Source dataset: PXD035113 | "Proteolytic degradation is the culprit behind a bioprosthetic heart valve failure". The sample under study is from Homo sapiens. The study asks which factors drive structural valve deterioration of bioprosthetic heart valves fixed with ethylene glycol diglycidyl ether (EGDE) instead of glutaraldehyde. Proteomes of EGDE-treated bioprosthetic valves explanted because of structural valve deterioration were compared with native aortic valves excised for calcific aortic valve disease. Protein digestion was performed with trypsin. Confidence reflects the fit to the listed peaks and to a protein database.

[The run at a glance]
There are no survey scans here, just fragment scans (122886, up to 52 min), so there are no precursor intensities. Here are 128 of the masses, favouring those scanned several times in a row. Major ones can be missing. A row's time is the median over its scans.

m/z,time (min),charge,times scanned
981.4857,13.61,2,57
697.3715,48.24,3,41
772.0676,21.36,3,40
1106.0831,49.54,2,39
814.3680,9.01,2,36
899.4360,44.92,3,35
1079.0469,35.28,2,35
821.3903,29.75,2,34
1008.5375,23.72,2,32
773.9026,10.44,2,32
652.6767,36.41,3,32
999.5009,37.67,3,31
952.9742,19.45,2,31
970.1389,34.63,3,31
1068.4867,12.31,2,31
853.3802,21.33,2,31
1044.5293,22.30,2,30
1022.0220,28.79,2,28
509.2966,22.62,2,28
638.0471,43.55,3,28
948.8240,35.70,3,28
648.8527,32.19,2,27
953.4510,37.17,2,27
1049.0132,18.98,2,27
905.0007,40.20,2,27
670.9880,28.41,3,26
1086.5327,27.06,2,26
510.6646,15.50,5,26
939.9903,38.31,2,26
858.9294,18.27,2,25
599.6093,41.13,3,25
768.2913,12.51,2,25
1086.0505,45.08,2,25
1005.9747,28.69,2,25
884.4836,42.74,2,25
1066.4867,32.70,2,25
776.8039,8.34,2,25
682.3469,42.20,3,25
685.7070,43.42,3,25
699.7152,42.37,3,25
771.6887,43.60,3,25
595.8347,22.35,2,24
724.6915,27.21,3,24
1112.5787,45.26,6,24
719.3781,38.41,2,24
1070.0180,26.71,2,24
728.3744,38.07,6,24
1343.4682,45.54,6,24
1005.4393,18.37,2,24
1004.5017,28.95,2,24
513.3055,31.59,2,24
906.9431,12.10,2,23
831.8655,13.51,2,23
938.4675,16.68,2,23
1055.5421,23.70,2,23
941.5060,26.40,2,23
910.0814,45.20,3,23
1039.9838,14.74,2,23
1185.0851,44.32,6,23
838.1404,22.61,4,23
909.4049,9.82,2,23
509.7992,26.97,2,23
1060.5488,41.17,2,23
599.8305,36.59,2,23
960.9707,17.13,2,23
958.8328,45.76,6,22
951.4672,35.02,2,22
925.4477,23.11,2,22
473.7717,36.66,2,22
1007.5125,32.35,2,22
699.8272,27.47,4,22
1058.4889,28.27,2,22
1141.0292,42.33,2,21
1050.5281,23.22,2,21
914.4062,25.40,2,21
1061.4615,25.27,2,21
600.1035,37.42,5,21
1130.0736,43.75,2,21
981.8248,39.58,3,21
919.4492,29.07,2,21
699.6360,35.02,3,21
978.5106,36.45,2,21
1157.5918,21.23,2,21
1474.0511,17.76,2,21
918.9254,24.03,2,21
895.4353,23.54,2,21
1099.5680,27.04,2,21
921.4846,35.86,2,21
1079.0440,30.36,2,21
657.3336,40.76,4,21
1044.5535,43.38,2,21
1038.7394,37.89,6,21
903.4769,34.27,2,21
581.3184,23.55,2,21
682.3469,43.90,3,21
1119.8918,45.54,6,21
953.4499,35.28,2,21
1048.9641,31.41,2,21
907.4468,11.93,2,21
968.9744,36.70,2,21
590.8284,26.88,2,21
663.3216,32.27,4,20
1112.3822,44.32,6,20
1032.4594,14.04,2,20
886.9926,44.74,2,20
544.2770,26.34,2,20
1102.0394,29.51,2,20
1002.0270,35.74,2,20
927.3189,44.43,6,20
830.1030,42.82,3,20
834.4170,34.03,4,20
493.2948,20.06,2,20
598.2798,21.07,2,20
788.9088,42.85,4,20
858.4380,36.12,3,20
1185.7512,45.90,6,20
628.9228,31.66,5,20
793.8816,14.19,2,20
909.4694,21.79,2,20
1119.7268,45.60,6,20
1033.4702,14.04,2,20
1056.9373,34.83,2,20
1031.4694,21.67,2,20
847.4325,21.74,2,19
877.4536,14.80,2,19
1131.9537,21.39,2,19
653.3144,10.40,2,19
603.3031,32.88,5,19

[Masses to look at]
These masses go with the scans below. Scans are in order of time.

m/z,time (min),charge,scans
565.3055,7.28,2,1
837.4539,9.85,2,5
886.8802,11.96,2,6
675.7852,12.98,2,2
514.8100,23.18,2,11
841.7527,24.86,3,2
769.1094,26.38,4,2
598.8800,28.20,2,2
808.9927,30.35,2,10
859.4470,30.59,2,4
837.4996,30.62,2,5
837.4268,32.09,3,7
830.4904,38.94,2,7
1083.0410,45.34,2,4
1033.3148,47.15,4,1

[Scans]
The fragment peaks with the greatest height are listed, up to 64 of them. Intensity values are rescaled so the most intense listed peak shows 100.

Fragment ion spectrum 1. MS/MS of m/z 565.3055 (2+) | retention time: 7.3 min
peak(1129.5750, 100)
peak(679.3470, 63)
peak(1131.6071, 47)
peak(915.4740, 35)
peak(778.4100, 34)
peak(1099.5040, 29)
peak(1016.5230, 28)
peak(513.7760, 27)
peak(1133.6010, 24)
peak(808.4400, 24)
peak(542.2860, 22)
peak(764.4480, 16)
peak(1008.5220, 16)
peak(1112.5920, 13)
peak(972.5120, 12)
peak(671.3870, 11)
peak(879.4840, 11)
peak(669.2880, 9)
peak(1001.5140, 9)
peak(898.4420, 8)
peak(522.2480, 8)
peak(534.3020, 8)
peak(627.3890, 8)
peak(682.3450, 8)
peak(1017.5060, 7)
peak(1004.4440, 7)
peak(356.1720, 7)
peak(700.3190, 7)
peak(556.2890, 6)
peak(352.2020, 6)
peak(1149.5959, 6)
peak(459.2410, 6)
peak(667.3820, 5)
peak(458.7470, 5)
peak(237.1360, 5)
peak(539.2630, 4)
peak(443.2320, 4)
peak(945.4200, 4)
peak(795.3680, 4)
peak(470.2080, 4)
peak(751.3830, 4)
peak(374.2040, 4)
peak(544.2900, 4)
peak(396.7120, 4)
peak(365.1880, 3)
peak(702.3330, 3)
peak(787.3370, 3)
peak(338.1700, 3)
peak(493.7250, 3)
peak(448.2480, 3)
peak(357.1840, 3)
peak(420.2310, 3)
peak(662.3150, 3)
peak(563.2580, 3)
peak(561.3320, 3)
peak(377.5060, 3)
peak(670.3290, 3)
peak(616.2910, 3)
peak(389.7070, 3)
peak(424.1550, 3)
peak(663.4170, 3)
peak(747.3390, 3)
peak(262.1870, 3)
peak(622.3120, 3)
Proposed peptide: ITHVHVHMR, 99%
Matched peaks:
peak(1129.5750, 100) "?"
peak(679.3470, 63) "y5"
peak(1131.6071, 47) "?"
peak(915.4740, 35) "y7"
peak(778.4100, 34) "y6"
peak(1099.5040, 29) "?"
peak(1016.5230, 28) "y8"
peak(513.7760, 27) "?"
peak(1133.6010, 24) "?"
peak(808.4400, 24) "?"
peak(542.2860, 22) "y4"
peak(764.4480, 16) "?"
peak(1008.5220, 16) "?"
peak(1112.5920, 13) "?"
peak(972.5120, 12) "?"
peak(671.3870, 11) "?"
peak(879.4840, 11) "?"
peak(669.2880, 9) "?"
peak(1001.5140, 9) "?"
peak(898.4420, 8) "y7-NH3"
peak(522.2480, 8) "?"
peak(534.3020, 8) "?"
peak(627.3890, 8) "?"
peak(682.3450, 8) "?"
peak(1017.5060, 7) "?"
peak(1004.4440, 7) "?"
peak(356.1720, 7) "?"
peak(700.3190, 7) "?"
peak(556.2890, 6) "?"
peak(352.2020, 6) "b3"
peak(1149.5959, 6) "?"
peak(459.2410, 6) "?"
peak(667.3820, 5) "?"
peak(458.7470, 5) "?"
peak(237.1360, 5) "?"
peak(539.2630, 4) "?"
peak(443.2320, 4) "?"
peak(945.4200, 4) "?"
peak(795.3680, 4) "?"
peak(470.2080, 4) "?"
peak(751.3830, 4) "?"
peak(374.2040, 4) "?"
peak(544.2900, 4) "?"
peak(396.7120, 4) "?"
peak(365.1880, 3) "?"
peak(702.3330, 3) "?"
peak(787.3370, 3) "?"
peak(338.1700, 3) "?"
peak(493.7250, 3) "?"
peak(448.2480, 3) "?"
peak(357.1840, 3) "?"
peak(420.2310, 3) "?"
peak(662.3150, 3) "y5-NH3"
peak(563.2580, 3) "?"
peak(561.3320, 3) "?"
peak(377.5060, 3) "?"
peak(670.3290, 3) "?"
peak(616.2910, 3) "?"
peak(389.7070, 3) "y6++"
peak(424.1550, 3) "?"
peak(663.4170, 3) "?"
peak(747.3390, 3) "?"
peak(262.1870, 3) "?"
peak(622.3120, 3) "?"

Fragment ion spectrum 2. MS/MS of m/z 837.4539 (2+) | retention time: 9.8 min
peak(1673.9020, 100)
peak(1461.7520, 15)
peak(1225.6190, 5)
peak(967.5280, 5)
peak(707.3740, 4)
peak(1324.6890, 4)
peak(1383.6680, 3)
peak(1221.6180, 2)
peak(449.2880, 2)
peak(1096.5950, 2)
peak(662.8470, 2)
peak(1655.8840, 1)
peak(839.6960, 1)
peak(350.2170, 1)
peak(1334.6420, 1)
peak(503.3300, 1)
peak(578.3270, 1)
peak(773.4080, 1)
Proposed peptide: LVHVEEPHTETVRK, 90%
Matched peaks:
peak(1673.9020, 100) "prec"
peak(1461.7520, 15) "y12"
peak(1225.6190, 5) "y10"
peak(967.5280, 5) "y8"
peak(707.3740, 4) "b6"
peak(1324.6890, 4) "y11"
peak(1383.6680, 3) "?"
peak(1221.6180, 2) "?"
peak(449.2880, 2) "b4"
peak(1096.5950, 2) "?"
peak(662.8470, 2) "y11++"
peak(1655.8840, 1) "?"
peak(839.6960, 1) "?"
peak(350.2170, 1) "b3"
peak(1334.6420, 1) "?"
peak(503.3300, 1) "y4"
peak(578.3270, 1) "b5"
peak(773.4080, 1) "?"

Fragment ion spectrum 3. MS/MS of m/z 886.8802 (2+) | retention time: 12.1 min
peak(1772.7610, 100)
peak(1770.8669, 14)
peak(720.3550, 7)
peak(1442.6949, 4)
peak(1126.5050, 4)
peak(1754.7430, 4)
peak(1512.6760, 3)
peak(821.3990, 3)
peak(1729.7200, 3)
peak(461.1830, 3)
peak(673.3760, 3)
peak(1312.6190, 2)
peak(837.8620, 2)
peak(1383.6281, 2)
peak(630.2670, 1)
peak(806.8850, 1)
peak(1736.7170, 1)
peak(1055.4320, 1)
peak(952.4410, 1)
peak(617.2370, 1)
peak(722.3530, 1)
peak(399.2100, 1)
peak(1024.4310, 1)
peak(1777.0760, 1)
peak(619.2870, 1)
Proposed peptide: TC[Carbamidomethyl]QAWSSMTPHSHSR, 90%
Matched peaks:
peak(1772.7610, 100) "prec"
peak(1770.8669, 14) "?"
peak(720.3550, 7) "y6"
peak(1442.6949, 4) "?"
peak(1126.5050, 4) "y10"
peak(1754.7430, 4) "?"
peak(1512.6760, 3) "?"
peak(821.3990, 3) "y7"
peak(1729.7200, 3) "?"
peak(461.1830, 3) "b4"
peak(673.3760, 3) "?"
peak(1312.6190, 2) "?"
peak(837.8620, 2) "?"
peak(1383.6281, 2) "y12"
peak(630.2670, 1) "?"
peak(806.8850, 1) "?"
peak(1736.7170, 1) "?"
peak(1055.4320, 1) "?"
peak(952.4410, 1) "y8"
peak(617.2370, 1) "?"
peak(722.3530, 1) "?"
peak(399.2100, 1) "y3"
peak(1024.4310, 1) "?"
peak(1777.0760, 1) "?"
peak(619.2870, 1) "?"

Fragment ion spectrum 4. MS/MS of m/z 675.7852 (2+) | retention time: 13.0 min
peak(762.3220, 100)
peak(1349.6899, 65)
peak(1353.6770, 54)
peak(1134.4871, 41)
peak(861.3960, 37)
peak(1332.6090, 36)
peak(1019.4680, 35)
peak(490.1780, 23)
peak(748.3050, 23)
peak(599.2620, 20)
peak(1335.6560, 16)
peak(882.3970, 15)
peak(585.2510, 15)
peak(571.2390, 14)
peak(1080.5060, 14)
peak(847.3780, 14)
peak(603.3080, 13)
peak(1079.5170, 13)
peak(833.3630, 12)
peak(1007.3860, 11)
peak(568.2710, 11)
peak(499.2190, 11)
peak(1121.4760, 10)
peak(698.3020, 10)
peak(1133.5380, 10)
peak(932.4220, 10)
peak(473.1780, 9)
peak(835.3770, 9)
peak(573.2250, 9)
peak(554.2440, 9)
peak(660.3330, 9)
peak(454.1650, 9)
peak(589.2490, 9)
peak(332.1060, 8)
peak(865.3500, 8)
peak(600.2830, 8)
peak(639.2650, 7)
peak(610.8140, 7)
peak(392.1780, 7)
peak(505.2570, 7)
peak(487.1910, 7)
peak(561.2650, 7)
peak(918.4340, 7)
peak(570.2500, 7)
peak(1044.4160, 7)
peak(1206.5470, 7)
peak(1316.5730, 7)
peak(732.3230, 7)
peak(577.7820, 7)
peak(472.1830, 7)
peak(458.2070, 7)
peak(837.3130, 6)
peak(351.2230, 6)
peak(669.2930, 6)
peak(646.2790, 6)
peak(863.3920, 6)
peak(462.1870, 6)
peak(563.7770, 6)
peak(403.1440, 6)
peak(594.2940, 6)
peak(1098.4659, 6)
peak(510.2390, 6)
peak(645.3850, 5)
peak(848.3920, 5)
Proposed peptide: SEDTGIYYC[Carbamidomethyl]SR, 99%
Matched peaks:
peak(762.3220, 100) "?"
peak(1349.6899, 65) "?"
peak(1353.6770, 54) "?"
peak(1134.4871, 41) "y9"
peak(861.3960, 37) "y6"
peak(1332.6090, 36) "?"
peak(1019.4680, 35) "y8"
peak(490.1780, 23) "b5"
peak(748.3050, 23) "y5"
peak(599.2620, 20) "?"
peak(1335.6560, 16) "?"
peak(882.3970, 15) "?"
peak(585.2510, 15) "y4"
peak(571.2390, 14) "?"
peak(1080.5060, 14) "?"
peak(847.3780, 14) "?"
peak(603.3080, 13) "?"
peak(1079.5170, 13) "?"
peak(833.3630, 12) "?"
peak(1007.3860, 11) "?"
peak(568.2710, 11) "?"
peak(499.2190, 11) "?"
peak(1121.4760, 10) "?"
peak(698.3020, 10) "?"
peak(1133.5380, 10) "?"
peak(932.4220, 10) "?"
peak(473.1780, 9) "?"
peak(835.3770, 9) "?"
peak(573.2250, 9) "?"
peak(554.2440, 9) "?"
peak(660.3330, 9) "?"
peak(454.1650, 9) "?"
peak(589.2490, 9) "?"
peak(332.1060, 8) "b3"
peak(865.3500, 8) "?"
peak(600.2830, 8) "?"
peak(639.2650, 7) "?"
peak(610.8140, 7) "?"
peak(392.1780, 7) "?"
peak(505.2570, 7) "?"
peak(487.1910, 7) "?"
peak(561.2650, 7) "?"
peak(918.4340, 7) "?"
peak(570.2500, 7) "?"
peak(1044.4160, 7) "?"
peak(1206.5470, 7) "?"
peak(1316.5730, 7) "?"
peak(732.3230, 7) "?"
peak(577.7820, 7) "?"
peak(472.1830, 7) "?"
peak(458.2070, 7) "?"
peak(837.3130, 6) "?"
peak(351.2230, 6) "?"
peak(669.2930, 6) "?"
peak(646.2790, 6) "?"
peak(863.3920, 6) "?"
peak(462.1870, 6) "a5"
peak(563.7770, 6) "?"
peak(403.1440, 6) "internal-EDTG"
peak(594.2940, 6) "?"
peak(1098.4659, 6) "?"
peak(510.2390, 6) "y8++"
peak(645.3850, 5) "?"
peak(848.3920, 5) "?"

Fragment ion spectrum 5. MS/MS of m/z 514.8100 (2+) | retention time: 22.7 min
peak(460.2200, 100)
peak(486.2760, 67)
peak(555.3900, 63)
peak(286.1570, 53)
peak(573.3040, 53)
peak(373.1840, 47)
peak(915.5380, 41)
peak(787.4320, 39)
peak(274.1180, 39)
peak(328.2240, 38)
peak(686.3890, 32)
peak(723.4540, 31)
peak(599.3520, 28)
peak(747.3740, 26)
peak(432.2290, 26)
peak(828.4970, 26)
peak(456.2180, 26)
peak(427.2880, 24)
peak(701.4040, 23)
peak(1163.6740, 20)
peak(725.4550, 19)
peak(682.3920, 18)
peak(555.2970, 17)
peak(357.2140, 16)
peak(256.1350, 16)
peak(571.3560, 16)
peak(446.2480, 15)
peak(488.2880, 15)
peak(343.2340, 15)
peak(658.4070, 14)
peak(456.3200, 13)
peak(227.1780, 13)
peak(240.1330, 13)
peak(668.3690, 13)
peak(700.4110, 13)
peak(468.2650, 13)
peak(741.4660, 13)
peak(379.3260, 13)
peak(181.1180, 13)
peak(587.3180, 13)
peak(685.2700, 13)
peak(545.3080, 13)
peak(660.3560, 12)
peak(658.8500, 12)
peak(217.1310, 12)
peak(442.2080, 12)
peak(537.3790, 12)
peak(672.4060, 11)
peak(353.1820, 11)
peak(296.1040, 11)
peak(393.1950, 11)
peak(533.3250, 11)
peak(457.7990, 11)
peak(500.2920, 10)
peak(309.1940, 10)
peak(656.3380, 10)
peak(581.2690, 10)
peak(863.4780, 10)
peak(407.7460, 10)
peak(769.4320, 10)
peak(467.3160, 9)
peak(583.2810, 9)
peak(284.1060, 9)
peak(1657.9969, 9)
Proposed peptide: IKTSKNN[Ammonia-loss]IK, 70%
Matched peaks:
peak(460.2200, 100) "?"
peak(486.2760, 67) "?"
peak(555.3900, 63) "?"
peak(286.1570, 53) "?"
peak(573.3040, 53) "?"
peak(373.1840, 47) "?"
peak(915.5380, 41) "y8"
peak(787.4320, 39) "y7"
peak(274.1180, 39) "?"
peak(328.2240, 38) "?"
peak(686.3890, 32) "y6"
peak(723.4540, 31) "?"
peak(599.3520, 28) "y5"
peak(747.3740, 26) "?"
peak(432.2290, 26) "?"
peak(828.4970, 26) "?"
peak(456.2180, 26) "?"
peak(427.2880, 24) "?"
peak(701.4040, 23) "?"
peak(1163.6740, 20) "?"
peak(725.4550, 19) "?"
peak(682.3920, 18) "?"
peak(555.2970, 17) "?"
peak(357.2140, 16) "y3"
peak(256.1350, 16) "?"
peak(571.3560, 16) "?"
peak(446.2480, 15) "?"
peak(488.2880, 15) "?"
peak(343.2340, 15) "b3"
peak(658.4070, 14) "?"
peak(456.3200, 13) "?"
peak(227.1780, 13) "?"
peak(240.1330, 13) "?"
peak(668.3690, 13) "y6-H2O"
peak(700.4110, 13) "?"
peak(468.2650, 13) "?"
peak(741.4660, 13) "?"
peak(379.3260, 13) "?"
peak(181.1180, 13) "?"
peak(587.3180, 13) "?"
peak(685.2700, 13) "?"
peak(545.3080, 13) "?"
peak(660.3560, 12) "?"
peak(658.8500, 12) "?"
peak(217.1310, 12) "?"
peak(442.2080, 12) "?"
peak(537.3790, 12) "?"
peak(672.4060, 11) "b6"
peak(353.1820, 11) "?"
peak(296.1040, 11) "?"
peak(393.1950, 11) "?"
peak(533.3250, 11) "?"
peak(457.7990, 11) "?"
peak(500.2920, 10) "?"
peak(309.1940, 10) "?"
peak(656.3380, 10) "?"
peak(581.2690, 10) "?"
peak(863.4780, 10) "?"
peak(407.7460, 10) "?"
peak(769.4320, 10) "b7"
peak(467.3160, 9) "?"
peak(583.2810, 9) "?"
peak(284.1060, 9) "?"
peak(1657.9969, 9) "?"

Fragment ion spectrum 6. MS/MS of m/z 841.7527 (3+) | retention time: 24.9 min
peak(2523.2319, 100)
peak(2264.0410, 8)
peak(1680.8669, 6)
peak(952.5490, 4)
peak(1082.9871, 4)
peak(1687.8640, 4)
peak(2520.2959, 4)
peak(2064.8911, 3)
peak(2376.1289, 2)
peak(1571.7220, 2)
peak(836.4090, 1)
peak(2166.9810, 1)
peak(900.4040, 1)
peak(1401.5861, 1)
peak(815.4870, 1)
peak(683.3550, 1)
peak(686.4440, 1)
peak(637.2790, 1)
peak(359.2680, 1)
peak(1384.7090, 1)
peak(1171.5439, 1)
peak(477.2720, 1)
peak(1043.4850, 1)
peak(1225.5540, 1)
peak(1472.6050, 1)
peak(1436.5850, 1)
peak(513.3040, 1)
Proposed peptide: VGDRNTEQEEGGEAVHEVEVVIK, 90%
Matched peaks:
peak(2523.2319, 100) "prec"
peak(2264.0410, 8) "b21"
peak(1680.8669, 6) "?"
peak(952.5490, 4) "y8"
peak(1082.9871, 4) "b20++"
peak(1687.8640, 4) "?"
peak(2520.2959, 4) "?"
peak(2064.8911, 3) "?"
peak(2376.1289, 2) "?"
peak(1571.7220, 2) "b15"
peak(836.4090, 1) "?"
peak(2166.9810, 1) "?"
peak(900.4040, 1) "b8"
peak(1401.5861, 1) "b13"
peak(815.4870, 1) "y7"
peak(683.3550, 1) "?"
peak(686.4440, 1) "y6"
peak(637.2790, 1) "?"
peak(359.2680, 1) "y3"
peak(1384.7090, 1) "?"
peak(1171.5439, 1) "?"
peak(477.2720, 1) "?"
peak(1043.4850, 1) "?"
peak(1225.5540, 1) "?"
peak(1472.6050, 1) "b14"
peak(1436.5850, 1) "?"
peak(513.3040, 1) "?"

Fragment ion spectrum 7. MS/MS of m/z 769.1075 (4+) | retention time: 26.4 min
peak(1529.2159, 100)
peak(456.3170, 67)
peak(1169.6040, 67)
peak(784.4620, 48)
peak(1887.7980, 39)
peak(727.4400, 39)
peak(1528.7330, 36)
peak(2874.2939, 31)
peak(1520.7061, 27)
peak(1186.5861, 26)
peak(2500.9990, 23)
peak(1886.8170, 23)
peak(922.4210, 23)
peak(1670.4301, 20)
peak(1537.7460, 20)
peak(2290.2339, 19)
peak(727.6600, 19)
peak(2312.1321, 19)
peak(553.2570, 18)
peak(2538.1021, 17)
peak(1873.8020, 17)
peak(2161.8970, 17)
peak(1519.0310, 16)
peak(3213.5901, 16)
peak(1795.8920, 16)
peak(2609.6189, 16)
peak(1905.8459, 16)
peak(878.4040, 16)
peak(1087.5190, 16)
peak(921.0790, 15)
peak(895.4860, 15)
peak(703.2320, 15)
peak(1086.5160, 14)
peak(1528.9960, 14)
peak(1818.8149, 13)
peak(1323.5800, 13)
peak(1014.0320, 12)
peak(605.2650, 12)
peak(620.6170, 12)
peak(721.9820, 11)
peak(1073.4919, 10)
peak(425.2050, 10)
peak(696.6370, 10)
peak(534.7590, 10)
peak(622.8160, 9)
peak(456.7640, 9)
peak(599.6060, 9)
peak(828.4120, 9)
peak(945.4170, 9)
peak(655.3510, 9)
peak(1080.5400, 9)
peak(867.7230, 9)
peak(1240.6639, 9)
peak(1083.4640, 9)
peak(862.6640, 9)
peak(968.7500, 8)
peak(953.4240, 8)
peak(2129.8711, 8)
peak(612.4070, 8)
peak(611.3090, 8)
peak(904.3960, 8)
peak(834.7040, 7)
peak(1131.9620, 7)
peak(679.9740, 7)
Proposed peptide: QALEEFQKEVSSC[Carbamidomethyl]HC[Carbamidomethyl]APC[Carbamidomethyl]QGN[Deamidated]GVPVLK, 90%
Matched peaks:
peak(1529.2159, 100) "?"
peak(456.3170, 67) "y4"
peak(1169.6040, 67) "y11"
peak(784.4620, 48) "y8"
peak(1887.7980, 39) "b16-NH3"
peak(727.4400, 39) "y7"
peak(1528.7330, 36) "?"
peak(2874.2939, 31) "y25"
peak(1520.7061, 27) "y14-NH3"
peak(1186.5861, 26) "?"
peak(2500.9990, 23) "b22-H2O"
peak(1886.8170, 23) "b16-H2O"
peak(922.4210, 23) "?"
peak(1670.4301, 20) "?"
peak(1537.7460, 20) "y14"
peak(2290.2339, 19) "?"
peak(727.6600, 19) "?"
peak(2312.1321, 19) "?"
peak(553.2570, 18) "b5-H2O"
peak(2538.1021, 17) "?"
peak(1873.8020, 17) "?"
peak(2161.8970, 17) "b18"
peak(1519.0310, 16) "?"
peak(3213.5901, 16) "?"
peak(1795.8920, 16) "?"
peak(2609.6189, 16) "?"
peak(1905.8459, 16) "?"
peak(878.4040, 16) "?"
peak(1087.5190, 16) "b9-NH3 isotope"
peak(921.0790, 15) "y24+++"
peak(895.4860, 15) "y9-NH3"
peak(703.2320, 15) "?"
peak(1086.5160, 14) "b9-NH3"
peak(1528.9960, 14) "?"
peak(1818.8149, 13) "?"
peak(1323.5800, 13) "?"
peak(1014.0320, 12) "?"
peak(605.2650, 12) "?"
peak(620.6170, 12) "?"
peak(721.9820, 11) "?"
peak(1073.4919, 10) "?"
peak(425.2050, 10) "b4-NH3"
peak(696.6370, 10) "?"
peak(534.7590, 10) "?"
peak(622.8160, 9) "?"
peak(456.7640, 9) "y9++"
peak(599.6060, 9) "?"
peak(828.4120, 9) "?"
peak(945.4170, 9) "?"
peak(655.3510, 9) "?"
peak(1080.5400, 9) "?"
peak(867.7230, 9) "?"
peak(1240.6639, 9) "?"
peak(1083.4640, 9) "?"
peak(862.6640, 9) "?"
peak(968.7500, 8) "?"
peak(953.4240, 8) "?"
peak(2129.8711, 8) "?"
peak(612.4070, 8) "y6"
peak(611.3090, 8) "?"
peak(904.3960, 8) "?"
peak(834.7040, 7) "?"
peak(1131.9620, 7) "?"
peak(679.9740, 7) "?"

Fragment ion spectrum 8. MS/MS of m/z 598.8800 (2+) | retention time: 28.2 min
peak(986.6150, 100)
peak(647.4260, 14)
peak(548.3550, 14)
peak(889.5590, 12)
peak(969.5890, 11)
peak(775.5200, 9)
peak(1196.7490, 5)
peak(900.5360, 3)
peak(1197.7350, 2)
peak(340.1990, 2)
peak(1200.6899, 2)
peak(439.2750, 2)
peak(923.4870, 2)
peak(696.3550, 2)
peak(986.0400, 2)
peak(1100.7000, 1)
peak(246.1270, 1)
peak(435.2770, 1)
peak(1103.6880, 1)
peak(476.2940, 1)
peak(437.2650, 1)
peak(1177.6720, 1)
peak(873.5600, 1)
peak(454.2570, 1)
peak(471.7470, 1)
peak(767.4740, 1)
Proposed peptide: PIPNKVIFIR, 99%
Matched peaks:
peak(986.6150, 100) "y8"
peak(647.4260, 14) "y5"
peak(548.3550, 14) "y4"
peak(889.5590, 12) "y7"
peak(969.5890, 11) "y8-NH3"
peak(775.5200, 9) "y6"
peak(1196.7490, 5) "prec"
peak(900.5360, 3) "?"
peak(1197.7350, 2) "?"
peak(340.1990, 2) "internal-PNK"
peak(1200.6899, 2) "?"
peak(439.2750, 2) "?"
peak(923.4870, 2) "?"
peak(696.3550, 2) "?"
peak(986.0400, 2) "?"
peak(1100.7000, 1) "?"
peak(246.1270, 1) "?"
peak(435.2770, 1) "y3"
peak(1103.6880, 1) "?"
peak(476.2940, 1) "?"
peak(437.2650, 1) "?"
peak(1177.6720, 1) "?"
peak(873.5600, 1) "?"
peak(454.2570, 1) "?"
peak(471.7470, 1) "?"
peak(767.4740, 1) "?"

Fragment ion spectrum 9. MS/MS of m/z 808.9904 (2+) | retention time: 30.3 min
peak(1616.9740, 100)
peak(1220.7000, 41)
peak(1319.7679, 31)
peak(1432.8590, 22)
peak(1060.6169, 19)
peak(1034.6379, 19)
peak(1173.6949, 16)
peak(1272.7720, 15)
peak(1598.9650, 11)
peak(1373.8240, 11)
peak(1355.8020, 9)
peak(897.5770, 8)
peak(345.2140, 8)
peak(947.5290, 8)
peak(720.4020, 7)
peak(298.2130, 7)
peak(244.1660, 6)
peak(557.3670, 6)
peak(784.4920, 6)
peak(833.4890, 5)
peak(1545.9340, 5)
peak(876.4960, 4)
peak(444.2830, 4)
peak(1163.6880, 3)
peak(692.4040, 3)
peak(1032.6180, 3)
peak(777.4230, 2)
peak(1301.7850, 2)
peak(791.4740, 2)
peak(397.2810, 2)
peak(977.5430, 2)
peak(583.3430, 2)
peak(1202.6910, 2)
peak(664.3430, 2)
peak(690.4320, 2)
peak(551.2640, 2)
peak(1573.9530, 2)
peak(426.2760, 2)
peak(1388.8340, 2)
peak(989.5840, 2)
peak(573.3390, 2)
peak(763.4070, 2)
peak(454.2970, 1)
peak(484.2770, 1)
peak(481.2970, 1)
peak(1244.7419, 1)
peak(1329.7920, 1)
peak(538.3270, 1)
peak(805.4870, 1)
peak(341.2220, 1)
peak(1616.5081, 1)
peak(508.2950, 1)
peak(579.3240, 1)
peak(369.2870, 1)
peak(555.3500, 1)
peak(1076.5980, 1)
Proposed peptide: ALLVGEHLNIIVTPK, 99%
Matched peaks:
peak(1616.9740, 100) "prec"
peak(1220.7000, 41) "y11"
peak(1319.7679, 31) "y12"
peak(1432.8590, 22) "y13"
peak(1060.6169, 19) "b10"
peak(1034.6379, 19) "y9"
peak(1173.6949, 16) "b11"
peak(1272.7720, 15) "b12"
peak(1598.9650, 11) "?"
peak(1373.8240, 11) "b13"
peak(1355.8020, 9) "b13-H2O"
peak(897.5770, 8) "y8"
peak(345.2140, 8) "y3"
peak(947.5290, 8) "b9"
peak(720.4020, 7) "b7"
peak(298.2130, 7) "b3"
peak(244.1660, 6) "y2"
peak(557.3670, 6) "y5"
peak(784.4920, 6) "y7"
peak(833.4890, 5) "b8"
peak(1545.9340, 5) "y14"
peak(876.4960, 4) "?"
peak(444.2830, 4) "y4"
peak(1163.6880, 3) "y10"
peak(692.4040, 3) "?"
peak(1032.6180, 3) "a10"
peak(777.4230, 2) "?"
peak(1301.7850, 2) "?"
peak(791.4740, 2) "?"
peak(397.2810, 2) "b4"
peak(977.5430, 2) "?"
peak(583.3430, 2) "b6"
peak(1202.6910, 2) "y11-H2O"
peak(664.3430, 2) "?"
peak(690.4320, 2) "?"
peak(551.2640, 2) "?"
peak(1573.9530, 2) "?"
peak(426.2760, 2) "y4-H2O"
peak(1388.8340, 2) "?"
peak(989.5840, 2) "?"
peak(573.3390, 2) "y10-H2O++"
peak(763.4070, 2) "?"
peak(454.2970, 1) "b5"
peak(484.2770, 1) "?"
peak(481.2970, 1) "?"
peak(1244.7419, 1) "?"
peak(1329.7920, 1) "?"
peak(538.3270, 1) "?"
peak(805.4870, 1) "?"
peak(341.2220, 1) "?"
peak(1616.5081, 1) "?"
peak(508.2950, 1) "?"
peak(579.3240, 1) "?"
peak(369.2870, 1) "a4"
peak(555.3500, 1) "a6"
peak(1076.5980, 1) "?"

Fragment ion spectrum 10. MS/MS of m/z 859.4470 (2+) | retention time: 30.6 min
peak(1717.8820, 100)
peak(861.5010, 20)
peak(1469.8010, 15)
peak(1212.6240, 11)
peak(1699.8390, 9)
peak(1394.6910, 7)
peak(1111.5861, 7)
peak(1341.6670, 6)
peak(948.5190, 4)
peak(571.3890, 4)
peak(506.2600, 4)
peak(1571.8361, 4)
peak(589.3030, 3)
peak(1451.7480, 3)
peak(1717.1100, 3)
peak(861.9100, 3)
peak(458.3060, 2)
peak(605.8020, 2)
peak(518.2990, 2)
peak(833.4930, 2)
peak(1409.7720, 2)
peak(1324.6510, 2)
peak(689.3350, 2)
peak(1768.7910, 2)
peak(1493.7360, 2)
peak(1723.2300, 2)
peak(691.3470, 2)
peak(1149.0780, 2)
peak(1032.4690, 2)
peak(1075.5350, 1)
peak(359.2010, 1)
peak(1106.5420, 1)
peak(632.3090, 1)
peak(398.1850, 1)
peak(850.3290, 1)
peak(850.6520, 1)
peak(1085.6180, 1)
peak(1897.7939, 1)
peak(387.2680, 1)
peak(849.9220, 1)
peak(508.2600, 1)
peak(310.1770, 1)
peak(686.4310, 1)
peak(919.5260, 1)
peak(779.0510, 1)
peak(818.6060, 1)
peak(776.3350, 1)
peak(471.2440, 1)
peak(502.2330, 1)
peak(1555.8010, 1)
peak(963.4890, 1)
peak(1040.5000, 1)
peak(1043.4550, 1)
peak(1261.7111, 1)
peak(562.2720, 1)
Proposed peptide: FTKETYDFDIAVLR, 99%
Matched peaks:
peak(1717.8820, 100) "prec"
peak(861.5010, 20) "?"
peak(1469.8010, 15) "?"
peak(1212.6240, 11) "y10"
peak(1699.8390, 9) "?"
peak(1394.6910, 7) "?"
peak(1111.5861, 7) "y9"
peak(1341.6670, 6) "y11"
peak(948.5190, 4) "y8"
peak(571.3890, 4) "y5"
peak(506.2600, 4) "b4"
peak(1571.8361, 4) "?"
peak(589.3030, 3) "b5-H2O"
peak(1451.7480, 3) "y12-H2O"
peak(1717.1100, 3) "?"
peak(861.9100, 3) "?"
peak(458.3060, 2) "y4"
peak(605.8020, 2) "?"
peak(518.2990, 2) "?"
peak(833.4930, 2) "y7"
peak(1409.7720, 2) "?"
peak(1324.6510, 2) "y11-NH3"
peak(689.3350, 2) "?"
peak(1768.7910, 2) "?"
peak(1493.7360, 2) "?"
peak(1723.2300, 2) "?"
peak(691.3470, 2) "?"
peak(1149.0780, 2) "?"
peak(1032.4690, 2) "b8"
peak(1075.5350, 1) "?"
peak(359.2010, 1) "b3-H2O"
peak(1106.5420, 1) "?"
peak(632.3090, 1) "?"
peak(398.1850, 1) "?"
peak(850.3290, 1) "?"
peak(850.6520, 1) "?"
peak(1085.6180, 1) "?"
peak(1897.7939, 1) "?"
peak(387.2680, 1) "y3"
peak(849.9220, 1) "?"
peak(508.2600, 1) "?"
peak(310.1770, 1) "?"
peak(686.4310, 1) "y6"
peak(919.5260, 1) "?"
peak(779.0510, 1) "?"
peak(818.6060, 1) "?"
peak(776.3350, 1) "?"
peak(471.2440, 1) "?"
peak(502.2330, 1) "?"
peak(1555.8010, 1) "?"
peak(963.4890, 1) "?"
peak(1040.5000, 1) "?"
peak(1043.4550, 1) "?"
peak(1261.7111, 1) "?"
peak(562.2720, 1) "?"

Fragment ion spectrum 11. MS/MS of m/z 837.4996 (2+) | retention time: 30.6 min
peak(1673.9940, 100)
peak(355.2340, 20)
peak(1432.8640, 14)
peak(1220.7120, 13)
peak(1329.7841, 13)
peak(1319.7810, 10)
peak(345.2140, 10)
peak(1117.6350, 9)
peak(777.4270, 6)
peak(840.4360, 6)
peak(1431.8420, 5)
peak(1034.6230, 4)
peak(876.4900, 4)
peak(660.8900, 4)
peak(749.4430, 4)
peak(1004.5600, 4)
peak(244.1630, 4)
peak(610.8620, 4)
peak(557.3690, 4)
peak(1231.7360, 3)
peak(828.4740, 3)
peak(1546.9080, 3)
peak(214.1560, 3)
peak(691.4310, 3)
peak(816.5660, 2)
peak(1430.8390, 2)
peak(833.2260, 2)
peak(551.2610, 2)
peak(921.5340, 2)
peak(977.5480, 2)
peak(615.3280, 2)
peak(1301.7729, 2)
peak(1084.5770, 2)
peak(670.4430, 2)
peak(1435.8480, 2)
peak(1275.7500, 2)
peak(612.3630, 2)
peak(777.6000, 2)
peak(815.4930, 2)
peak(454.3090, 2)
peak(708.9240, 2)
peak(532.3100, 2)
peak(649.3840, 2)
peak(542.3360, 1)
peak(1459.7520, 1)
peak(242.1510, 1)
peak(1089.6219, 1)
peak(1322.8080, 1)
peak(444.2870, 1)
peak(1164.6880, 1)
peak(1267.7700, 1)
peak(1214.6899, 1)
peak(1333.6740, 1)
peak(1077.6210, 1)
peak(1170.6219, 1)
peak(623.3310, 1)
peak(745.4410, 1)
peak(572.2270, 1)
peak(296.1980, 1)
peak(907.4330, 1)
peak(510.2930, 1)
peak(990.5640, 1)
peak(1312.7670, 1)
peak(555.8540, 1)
Against scan 9, this peptide measures about 57.02 Da heavier. Recurring here: scan 9's y2, y3, y4, y5, y9, y11, y12 and y13. Shifted by that mass: that scan's b3 to 355.2340, b4 to 454.3090, b7 to 777.4270, b9 to 1004.5600, b10 to 1117.6350.
Proposed peptide: [Carbamidomethyl]-ALLVGEHLNIIVTPK, 65%
Matched peaks:
peak(1673.9940, 100) "prec"
peak(355.2340, 20) "b3"
peak(1432.8640, 14) "y13"
peak(1220.7120, 13) "y11"
peak(1329.7841, 13) "b12"
peak(1319.7810, 10) "y12"
peak(345.2140, 10) "y3"
peak(1117.6350, 9) "b10"
peak(777.4270, 6) "b7"
peak(840.4360, 6) "?"
peak(1431.8420, 5) "?"
peak(1034.6230, 4) "y9"
peak(876.4900, 4) "?"
peak(660.8900, 4) "?"
peak(749.4430, 4) "?"
peak(1004.5600, 4) "b9"
peak(244.1630, 4) "y2"
peak(610.8620, 4) "y11++"
peak(557.3690, 4) "y5"
peak(1231.7360, 3) "?"
peak(828.4740, 3) "?"
peak(1546.9080, 3) "?"
peak(214.1560, 3) "a2"
peak(691.4310, 3) "?"
peak(816.5660, 2) "?"
peak(1430.8390, 2) "b13"
peak(833.2260, 2) "?"
peak(551.2610, 2) "?"
peak(921.5340, 2) "?"
peak(977.5480, 2) "?"
peak(615.3280, 2) "?"
peak(1301.7729, 2) "y12-H2O"
peak(1084.5770, 2) "?"
peak(670.4430, 2) "y6"
peak(1435.8480, 2) "?"
peak(1275.7500, 2) "?"
peak(612.3630, 2) "?"
peak(777.6000, 2) "?"
peak(815.4930, 2) "?"
peak(454.3090, 2) "b4"
peak(708.9240, 2) "?"
peak(532.3100, 2) "?"
peak(649.3840, 2) "?"
peak(542.3360, 1) "?"
peak(1459.7520, 1) "?"
peak(242.1510, 1) "b2"
peak(1089.6219, 1) "?"
peak(1322.8080, 1) "?"
peak(444.2870, 1) "y4"
peak(1164.6880, 1) "?"
peak(1267.7700, 1) "?"
peak(1214.6899, 1) "?"
peak(1333.6740, 1) "?"
peak(1077.6210, 1) "?"
peak(1170.6219, 1) "?"
peak(623.3310, 1) "?"
peak(745.4410, 1) "?"
peak(572.2270, 1) "?"
peak(296.1980, 1) "?"
peak(907.4330, 1) "?"
peak(510.2930, 1) "?"
peak(990.5640, 1) "?"
peak(1312.7670, 1) "b12-NH3"
peak(555.8540, 1) "?"

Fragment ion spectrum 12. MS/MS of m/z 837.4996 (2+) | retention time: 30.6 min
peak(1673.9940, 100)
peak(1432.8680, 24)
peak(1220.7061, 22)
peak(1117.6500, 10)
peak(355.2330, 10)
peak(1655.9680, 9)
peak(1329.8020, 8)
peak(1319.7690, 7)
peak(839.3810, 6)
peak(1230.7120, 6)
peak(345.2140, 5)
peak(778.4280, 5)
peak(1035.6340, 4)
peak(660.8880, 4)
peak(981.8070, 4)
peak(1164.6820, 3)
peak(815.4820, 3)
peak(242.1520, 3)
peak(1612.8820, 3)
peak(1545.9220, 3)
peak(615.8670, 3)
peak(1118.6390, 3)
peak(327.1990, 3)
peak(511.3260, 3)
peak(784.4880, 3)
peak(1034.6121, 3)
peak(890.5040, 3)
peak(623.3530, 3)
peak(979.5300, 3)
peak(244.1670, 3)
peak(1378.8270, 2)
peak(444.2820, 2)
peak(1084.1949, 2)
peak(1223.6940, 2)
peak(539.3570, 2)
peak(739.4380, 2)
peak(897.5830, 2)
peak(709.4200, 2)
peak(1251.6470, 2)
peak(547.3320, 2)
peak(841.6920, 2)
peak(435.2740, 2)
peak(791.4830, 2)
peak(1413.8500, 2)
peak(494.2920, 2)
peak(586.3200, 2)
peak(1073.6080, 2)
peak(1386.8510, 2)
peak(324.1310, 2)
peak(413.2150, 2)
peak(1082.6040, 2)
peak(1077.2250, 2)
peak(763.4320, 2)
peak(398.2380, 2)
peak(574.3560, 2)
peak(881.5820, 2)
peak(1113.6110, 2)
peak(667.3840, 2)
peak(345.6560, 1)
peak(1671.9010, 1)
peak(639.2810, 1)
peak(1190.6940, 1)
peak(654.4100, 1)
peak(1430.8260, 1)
Relative to scan 9, this peptide measures about 57.02 Da heavier. The peaks in common include that scan's y3, y4, y7, y8, y11, y12, y13 and y14. Shifted by that mass: scan 9's b3 to 355.2330, b5 to 511.3260, b8 to 890.5040, b10 to 1117.6500, b11 to 1230.7120.
Proposed peptide: [Carbamidomethyl]-ALLVGEHLNIIVTPK, 85%
Matched peaks:
peak(1673.9940, 100) "prec"
peak(1432.8680, 24) "y13"
peak(1220.7061, 22) "y11"
peak(1117.6500, 10) "b10"
peak(355.2330, 10) "b3"
peak(1655.9680, 9) "?"
peak(1329.8020, 8) "b12"
peak(1319.7690, 7) "y12"
peak(839.3810, 6) "?"
peak(1230.7120, 6) "b11"
peak(345.2140, 5) "y3"
peak(778.4280, 5) "?"
peak(1035.6340, 4) "?"
peak(660.8880, 4) "?"
peak(981.8070, 4) "?"
peak(1164.6820, 3) "?"
peak(815.4820, 3) "?"
peak(242.1520, 3) "b2"
peak(1612.8820, 3) "?"
peak(1545.9220, 3) "y14"
peak(615.8670, 3) "b11++"
peak(1118.6390, 3) "?"
peak(327.1990, 3) "y3-H2O"
peak(511.3260, 3) "b5"
peak(784.4880, 3) "y7"
peak(1034.6121, 3) "?"
peak(890.5040, 3) "b8"
peak(623.3530, 3) "?"
peak(979.5300, 3) "?"
peak(244.1670, 3) "y2"
peak(1378.8270, 2) "?"
peak(444.2820, 2) "y4"
peak(1084.1949, 2) "?"
peak(1223.6940, 2) "?"
peak(539.3570, 2) "y5-H2O"
peak(739.4380, 2) "?"
peak(897.5830, 2) "y8"
peak(709.4200, 2) "?"
peak(1251.6470, 2) "?"
peak(547.3320, 2) "?"
peak(841.6920, 2) "?"
peak(435.2740, 2) "?"
peak(791.4830, 2) "?"
peak(1413.8500, 2) "?"
peak(494.2920, 2) "?"
peak(586.3200, 2) "?"
peak(1073.6080, 2) "?"
peak(1386.8510, 2) "?"
peak(324.1310, 2) "internal-GEH"
peak(413.2150, 2) "?"
peak(1082.6040, 2) "?"
peak(1077.2250, 2) "?"
peak(763.4320, 2) "?"
peak(398.2380, 2) "?"
peak(574.3560, 2) "?"
peak(881.5820, 2) "?"
peak(1113.6110, 2) "?"
peak(667.3840, 2) "?"
peak(345.6560, 1) "?"
peak(1671.9010, 1) "?"
peak(639.2810, 1) "?"
peak(1190.6940, 1) "?"
peak(654.4100, 1) "?"
peak(1430.8260, 1) "b13"

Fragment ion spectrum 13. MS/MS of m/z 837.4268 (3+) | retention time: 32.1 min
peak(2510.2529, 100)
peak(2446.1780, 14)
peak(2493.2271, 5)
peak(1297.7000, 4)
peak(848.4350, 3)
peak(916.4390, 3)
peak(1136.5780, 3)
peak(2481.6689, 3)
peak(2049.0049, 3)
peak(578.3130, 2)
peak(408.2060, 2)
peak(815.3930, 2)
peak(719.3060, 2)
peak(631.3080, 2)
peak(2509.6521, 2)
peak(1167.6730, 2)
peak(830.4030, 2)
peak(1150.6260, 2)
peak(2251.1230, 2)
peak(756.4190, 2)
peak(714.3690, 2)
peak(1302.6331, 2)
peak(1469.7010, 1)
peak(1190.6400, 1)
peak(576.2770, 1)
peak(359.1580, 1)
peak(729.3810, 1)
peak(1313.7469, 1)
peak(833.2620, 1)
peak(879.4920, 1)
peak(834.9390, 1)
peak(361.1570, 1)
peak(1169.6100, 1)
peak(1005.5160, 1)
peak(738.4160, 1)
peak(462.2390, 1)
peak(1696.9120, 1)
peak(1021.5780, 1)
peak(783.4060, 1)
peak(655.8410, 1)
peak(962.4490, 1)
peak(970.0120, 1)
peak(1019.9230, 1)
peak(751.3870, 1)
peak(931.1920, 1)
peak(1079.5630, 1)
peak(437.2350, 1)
Proposed peptide: KMLEEIM[Oxidation]KYEASILTHDSSIR, 90%
Matched peaks:
peak(2510.2529, 100) "prec"
peak(2446.1780, 14) "?"
peak(2493.2271, 5) "?"
peak(1297.7000, 4) "?"
peak(848.4350, 3) "b14++"
peak(916.4390, 3) "?"
peak(1136.5780, 3) "?"
peak(2481.6689, 3) "?"
peak(2049.0049, 3) "b17"
peak(578.3130, 2) "?"
peak(408.2060, 2) "y7++"
peak(815.3930, 2) "y7"
peak(719.3060, 2) "?"
peak(631.3080, 2) "b5"
peak(2509.6521, 2) "?"
peak(1167.6730, 2) "?"
peak(830.4030, 2) "?"
peak(1150.6260, 2) "?"
peak(2251.1230, 2) "y19"
peak(756.4190, 2) "?"
peak(714.3690, 2) "?"
peak(1302.6331, 2) "?"
peak(1469.7010, 1) "b12"
peak(1190.6400, 1) "?"
peak(576.2770, 1) "?"
peak(359.1580, 1) "?"
peak(729.3810, 1) "?"
peak(1313.7469, 1) "?"
peak(833.2620, 1) "?"
peak(879.4920, 1) "?"
peak(834.9390, 1) "?"
peak(361.1570, 1) "?"
peak(1169.6100, 1) "?"
peak(1005.5160, 1) "?"
peak(738.4160, 1) "?"
peak(462.2390, 1) "?"
peak(1696.9120, 1) "?"
peak(1021.5780, 1) "?"
peak(783.4060, 1) "?"
peak(655.8410, 1) "y12-H2O++"
peak(962.4490, 1) "?"
peak(970.0120, 1) "?"
peak(1019.9230, 1) "?"
peak(751.3870, 1) "?"
peak(931.1920, 1) "?"
peak(1079.5630, 1) "?"
peak(437.2350, 1) "?"

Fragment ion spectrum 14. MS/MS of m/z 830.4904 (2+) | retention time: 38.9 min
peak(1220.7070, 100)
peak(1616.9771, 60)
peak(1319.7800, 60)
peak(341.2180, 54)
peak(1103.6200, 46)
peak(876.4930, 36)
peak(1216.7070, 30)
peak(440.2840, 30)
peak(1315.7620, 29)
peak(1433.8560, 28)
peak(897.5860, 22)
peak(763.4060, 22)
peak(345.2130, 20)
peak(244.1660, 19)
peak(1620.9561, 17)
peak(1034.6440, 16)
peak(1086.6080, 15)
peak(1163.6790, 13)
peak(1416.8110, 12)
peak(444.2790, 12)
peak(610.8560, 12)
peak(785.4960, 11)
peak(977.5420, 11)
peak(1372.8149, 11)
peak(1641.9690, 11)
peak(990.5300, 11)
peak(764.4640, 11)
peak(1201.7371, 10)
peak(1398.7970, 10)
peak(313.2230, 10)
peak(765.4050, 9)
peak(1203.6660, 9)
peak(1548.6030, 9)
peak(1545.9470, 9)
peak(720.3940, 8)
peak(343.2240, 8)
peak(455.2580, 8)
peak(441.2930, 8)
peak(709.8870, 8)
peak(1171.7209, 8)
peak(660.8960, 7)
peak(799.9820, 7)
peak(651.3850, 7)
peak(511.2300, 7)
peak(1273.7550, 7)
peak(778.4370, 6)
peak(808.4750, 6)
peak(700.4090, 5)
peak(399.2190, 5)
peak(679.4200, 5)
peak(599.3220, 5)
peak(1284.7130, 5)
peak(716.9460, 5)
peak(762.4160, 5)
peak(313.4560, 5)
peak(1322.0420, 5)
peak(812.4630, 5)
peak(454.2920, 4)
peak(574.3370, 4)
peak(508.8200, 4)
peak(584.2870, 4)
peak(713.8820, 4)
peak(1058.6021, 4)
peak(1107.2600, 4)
Relative to scan 12, the neutral mass is about 14.02 Da lighter. The peaks in common include scan 12's y2, y3, y4, y8, y11, y12 and y14. Shifted by that mass: scan 12's b3 to 341.2180, b8 to 876.4930, b10 to 1103.6200, b11 to 1216.7070, b12 to 1315.7620.
Proposed peptide: [Carbamyl]-ALLVGEHLNIIVTPK, 85%
Matched peaks:
peak(1220.7070, 100) "y11"
peak(1616.9771, 60) "?"
peak(1319.7800, 60) "y12"
peak(341.2180, 54) "b3"
peak(1103.6200, 46) "b10"
peak(876.4930, 36) "b8"
peak(1216.7070, 30) "b11"
peak(440.2840, 30) "b4"
peak(1315.7620, 29) "b12"
peak(1433.8560, 28) "?"
peak(897.5860, 22) "y8"
peak(763.4060, 22) "b7"
peak(345.2130, 20) "y3"
peak(244.1660, 19) "y2"
peak(1620.9561, 17) "?"
peak(1034.6440, 16) "y9"
peak(1086.6080, 15) "b10-NH3"
peak(1163.6790, 13) "y10"
peak(1416.8110, 12) "b13"
peak(444.2790, 12) "y4"
peak(610.8560, 12) "y11++"
peak(785.4960, 11) "?"
peak(977.5420, 11) "?"
peak(1372.8149, 11) "?"
peak(1641.9690, 11) "?"
peak(990.5300, 11) "b9"
peak(764.4640, 11) "y14-H2O++"
peak(1201.7371, 10) "?"
peak(1398.7970, 10) "b13-H2O"
peak(313.2230, 10) "a3"
peak(765.4050, 9) "?"
peak(1203.6660, 9) "y11-NH3"
peak(1548.6030, 9) "?"
peak(1545.9470, 9) "y14"
peak(720.3940, 8) "?"
peak(343.2240, 8) "?"
peak(455.2580, 8) "?"
peak(441.2930, 8) "?"
peak(709.8870, 8) "?"
peak(1171.7209, 8) "?"
peak(660.8960, 7) "?"
peak(799.9820, 7) "?"
peak(651.3850, 7) "y12-H2O++"
peak(511.2300, 7) "?"
peak(1273.7550, 7) "?"
peak(778.4370, 6) "?"
peak(808.4750, 6) "?"
peak(700.4090, 5) "b13-NH3++"
peak(399.2190, 5) "?"
peak(679.4200, 5) "?"
peak(599.3220, 5) "?"
peak(1284.7130, 5) "?"
peak(716.9460, 5) "?"
peak(762.4160, 5) "?"
peak(313.4560, 5) "?"
peak(1322.0420, 5) "?"
peak(812.4630, 5) "?"
peak(454.2920, 4) "?"
peak(574.3370, 4) "?"
peak(508.8200, 4) "y9-H2O++"
peak(584.2870, 4) "?"
peak(713.8820, 4) "?"
peak(1058.6021, 4) "?"
peak(1107.2600, 4) "?"

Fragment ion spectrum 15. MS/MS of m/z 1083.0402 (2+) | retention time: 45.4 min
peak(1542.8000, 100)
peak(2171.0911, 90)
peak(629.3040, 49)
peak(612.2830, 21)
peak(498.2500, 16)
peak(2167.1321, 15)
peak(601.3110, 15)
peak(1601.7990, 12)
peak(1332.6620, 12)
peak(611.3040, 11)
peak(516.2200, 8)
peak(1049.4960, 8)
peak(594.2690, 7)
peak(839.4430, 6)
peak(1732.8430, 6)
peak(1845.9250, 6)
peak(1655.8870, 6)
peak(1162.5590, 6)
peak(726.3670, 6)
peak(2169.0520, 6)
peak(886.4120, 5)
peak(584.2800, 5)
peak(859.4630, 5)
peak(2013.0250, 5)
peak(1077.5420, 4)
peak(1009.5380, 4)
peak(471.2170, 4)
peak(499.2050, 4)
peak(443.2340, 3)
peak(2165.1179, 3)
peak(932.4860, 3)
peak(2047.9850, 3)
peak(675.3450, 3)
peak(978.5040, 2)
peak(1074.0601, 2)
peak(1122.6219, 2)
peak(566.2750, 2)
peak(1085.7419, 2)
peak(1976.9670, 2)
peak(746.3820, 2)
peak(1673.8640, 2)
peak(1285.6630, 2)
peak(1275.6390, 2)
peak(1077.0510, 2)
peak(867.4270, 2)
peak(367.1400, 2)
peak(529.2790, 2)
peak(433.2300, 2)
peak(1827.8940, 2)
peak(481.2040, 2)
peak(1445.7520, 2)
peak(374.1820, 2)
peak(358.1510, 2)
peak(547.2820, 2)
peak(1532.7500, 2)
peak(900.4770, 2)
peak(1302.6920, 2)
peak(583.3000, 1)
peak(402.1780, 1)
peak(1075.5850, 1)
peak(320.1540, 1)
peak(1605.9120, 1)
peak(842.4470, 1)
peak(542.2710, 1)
Proposed peptide: SFAAGIQALGGTNINDAMLMAV, 90%
Matched peaks:
peak(1542.8000, 100) "?"
peak(2171.0911, 90) "?"
peak(629.3040, 49) "?"
peak(612.2830, 21) "?"
peak(498.2500, 16) "?"
peak(2167.1321, 15) "?"
peak(601.3110, 15) "?"
peak(1601.7990, 12) "b17"
peak(1332.6620, 12) "?"
peak(611.3040, 11) "?"
peak(516.2200, 8) "?"
peak(1049.4960, 8) "?"
peak(594.2690, 7) "?"
peak(839.4430, 6) "?"
peak(1732.8430, 6) "b18"
peak(1845.9250, 6) "b19"
peak(1655.8870, 6) "?"
peak(1162.5590, 6) "?"
peak(726.3670, 6) "?"
peak(2169.0520, 6) "?"
peak(886.4120, 5) "?"
peak(584.2800, 5) "?"
peak(859.4630, 5) "b9"
peak(2013.0250, 5) "?"
peak(1077.5420, 4) "?"
peak(1009.5380, 4) "?"
peak(471.2170, 4) "?"
peak(499.2050, 4) "?"
peak(443.2340, 3) "?"
peak(2165.1179, 3) "?"
peak(932.4860, 3) "?"
peak(2047.9850, 3) "b21"
peak(675.3450, 3) "b7"
peak(978.5040, 2) "?"
peak(1074.0601, 2) "?"
peak(1122.6219, 2) "?"
peak(566.2750, 2) "?"
peak(1085.7419, 2) "?"
peak(1976.9670, 2) "b20"
peak(746.3820, 2) "b8"
peak(1673.8640, 2) "?"
peak(1285.6630, 2) "?"
peak(1275.6390, 2) "?"
peak(1077.0510, 2) "?"
peak(867.4270, 2) "?"
peak(367.1400, 2) "?"
peak(529.2790, 2) "b6-H2O"
peak(433.2300, 2) "?"
peak(1827.8940, 2) "b19-H2O"
peak(481.2040, 2) "?"
peak(1445.7520, 2) "?"
peak(374.1820, 2) "?"
peak(358.1510, 2) "?"
peak(547.2820, 2) "b6"
peak(1532.7500, 2) "?"
peak(900.4770, 2) "?"
peak(1302.6920, 2) "?"
peak(583.3000, 1) "?"
peak(402.1780, 1) "?"
peak(1075.5850, 1) "?"
peak(320.1540, 1) "?"
peak(1605.9120, 1) "?"
peak(842.4470, 1) "b9-NH3"
peak(542.2710, 1) "?"

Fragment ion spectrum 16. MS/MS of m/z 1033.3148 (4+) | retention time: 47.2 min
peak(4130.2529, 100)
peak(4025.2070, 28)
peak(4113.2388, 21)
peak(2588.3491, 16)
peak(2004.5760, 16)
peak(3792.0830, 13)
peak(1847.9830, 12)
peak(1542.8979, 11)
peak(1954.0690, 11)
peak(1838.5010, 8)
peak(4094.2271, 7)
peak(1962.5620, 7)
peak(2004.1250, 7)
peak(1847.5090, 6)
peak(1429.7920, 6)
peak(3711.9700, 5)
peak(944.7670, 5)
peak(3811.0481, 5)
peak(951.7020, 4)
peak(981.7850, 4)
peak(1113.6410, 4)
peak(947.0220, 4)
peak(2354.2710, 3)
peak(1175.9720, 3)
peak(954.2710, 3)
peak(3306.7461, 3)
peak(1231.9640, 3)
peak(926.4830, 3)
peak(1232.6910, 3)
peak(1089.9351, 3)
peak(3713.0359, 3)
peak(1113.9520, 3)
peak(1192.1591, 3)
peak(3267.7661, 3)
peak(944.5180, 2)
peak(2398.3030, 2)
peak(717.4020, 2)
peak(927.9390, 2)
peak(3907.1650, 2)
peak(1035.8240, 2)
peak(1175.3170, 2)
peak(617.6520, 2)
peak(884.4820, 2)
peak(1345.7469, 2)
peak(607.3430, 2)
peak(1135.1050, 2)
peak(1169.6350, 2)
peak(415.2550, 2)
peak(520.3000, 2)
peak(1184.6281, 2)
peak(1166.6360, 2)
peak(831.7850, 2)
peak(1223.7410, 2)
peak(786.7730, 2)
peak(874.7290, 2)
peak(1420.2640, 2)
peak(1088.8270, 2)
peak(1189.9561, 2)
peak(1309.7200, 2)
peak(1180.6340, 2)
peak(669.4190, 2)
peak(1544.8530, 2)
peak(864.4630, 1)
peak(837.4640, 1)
Proposed peptide: LLSHC[Carbamidomethyl]LLVTLAAHLPAEFTPAVHASLDKFLASVSTVLTS, 90%
Matched peaks:
peak(4130.2529, 100) "?"
peak(4025.2070, 28) "b38"
peak(4113.2388, 21) "?"
peak(2588.3491, 16) "y25"
peak(2004.5760, 16) "b38-NH3++"
peak(3792.0830, 13) "?"
peak(1847.9830, 12) "b35-NH3++"
peak(1542.8979, 11) "b14"
peak(1954.0690, 11) "b37-NH3++"
peak(1838.5010, 8) "?"
peak(4094.2271, 7) "?"
peak(1962.5620, 7) "b37++"
peak(2004.1250, 7) "?"
peak(1847.5090, 6) "b35-H2O++"
peak(1429.7920, 6) "b13"
peak(3711.9700, 5) "b35"
peak(944.7670, 5) "?"
peak(3811.0481, 5) "b36"
peak(951.7020, 4) "?"
peak(981.7850, 4) "?"
peak(1113.6410, 4) "?"
peak(947.0220, 4) "?"
peak(2354.2710, 3) "?"
peak(1175.9720, 3) "?"
peak(954.2710, 3) "?"
peak(3306.7461, 3) "?"
peak(1231.9640, 3) "?"
peak(926.4830, 3) "?"
peak(1232.6910, 3) "?"
peak(1089.9351, 3) "?"
peak(3713.0359, 3) "?"
peak(1113.9520, 3) "?"
peak(1192.1591, 3) "?"
peak(3267.7661, 3) "?"
peak(944.5180, 2) "?"
peak(2398.3030, 2) "?"
peak(717.4020, 2) "?"
peak(927.9390, 2) "?"
peak(3907.1650, 2) "b37-NH3"
peak(1035.8240, 2) "?"
peak(1175.3170, 2) "b33+++"
peak(617.6520, 2) "?"
peak(884.4820, 2) "?"
peak(1345.7469, 2) "?"
peak(607.3430, 2) "?"
peak(1135.1050, 2) "?"
peak(1169.6350, 2) "?"
peak(415.2550, 2) "internal-TVLT"
peak(520.3000, 2) "y5"
peak(1184.6281, 2) "?"
peak(1166.6360, 2) "?"
peak(831.7850, 2) "?"
peak(1223.7410, 2) "?"
peak(786.7730, 2) "?"
peak(874.7290, 2) "?"
peak(1420.2640, 2) "?"
peak(1088.8270, 2) "?"
peak(1189.9561, 2) "?"
peak(1309.7200, 2) "?"
peak(1180.6340, 2) "?"
peak(669.4190, 2) "?"
peak(1544.8530, 2) "?"
peak(864.4630, 1) "y9"
peak(837.4640, 1) "b7"

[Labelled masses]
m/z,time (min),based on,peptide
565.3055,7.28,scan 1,ITHVHVHMR
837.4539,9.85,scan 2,LVHVEEPHTETVRK
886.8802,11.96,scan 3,TC[Carbamidomethyl]QAWSSMTPHSHSR
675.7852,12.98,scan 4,SEDTGIYYC[Carbamidomethyl]SR
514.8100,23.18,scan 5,IKTSKNN[Ammonia-loss]IK (uncertain)
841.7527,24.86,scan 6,VGDRNTEQEEGGEAVHEVEVVIK
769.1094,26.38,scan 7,QALEEFQKEVSSC[Carbamidomethyl]HC[Carbamidomethyl]APC[Carbamidomethyl]QGN[Deamidated]GVPVLK
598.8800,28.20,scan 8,PIPNKVIFIR
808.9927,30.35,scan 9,ALLVGEHLNIIVTPK
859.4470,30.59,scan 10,FTKETYDFDIAVLR
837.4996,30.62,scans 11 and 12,[Carbamidomethyl]-ALLVGEHLNIIVTPK
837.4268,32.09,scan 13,KMLEEIM[Oxidation]KYEASILTHDSSIR
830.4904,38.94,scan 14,[Carbamyl]-ALLVGEHLNIIVTPK
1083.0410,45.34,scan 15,SFAAGIQALGGTNINDAMLMAV
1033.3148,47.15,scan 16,LLSHC[Carbamidomethyl]LLVTLAAHLPAEFTPAVHASLDKFLASVSTVLTS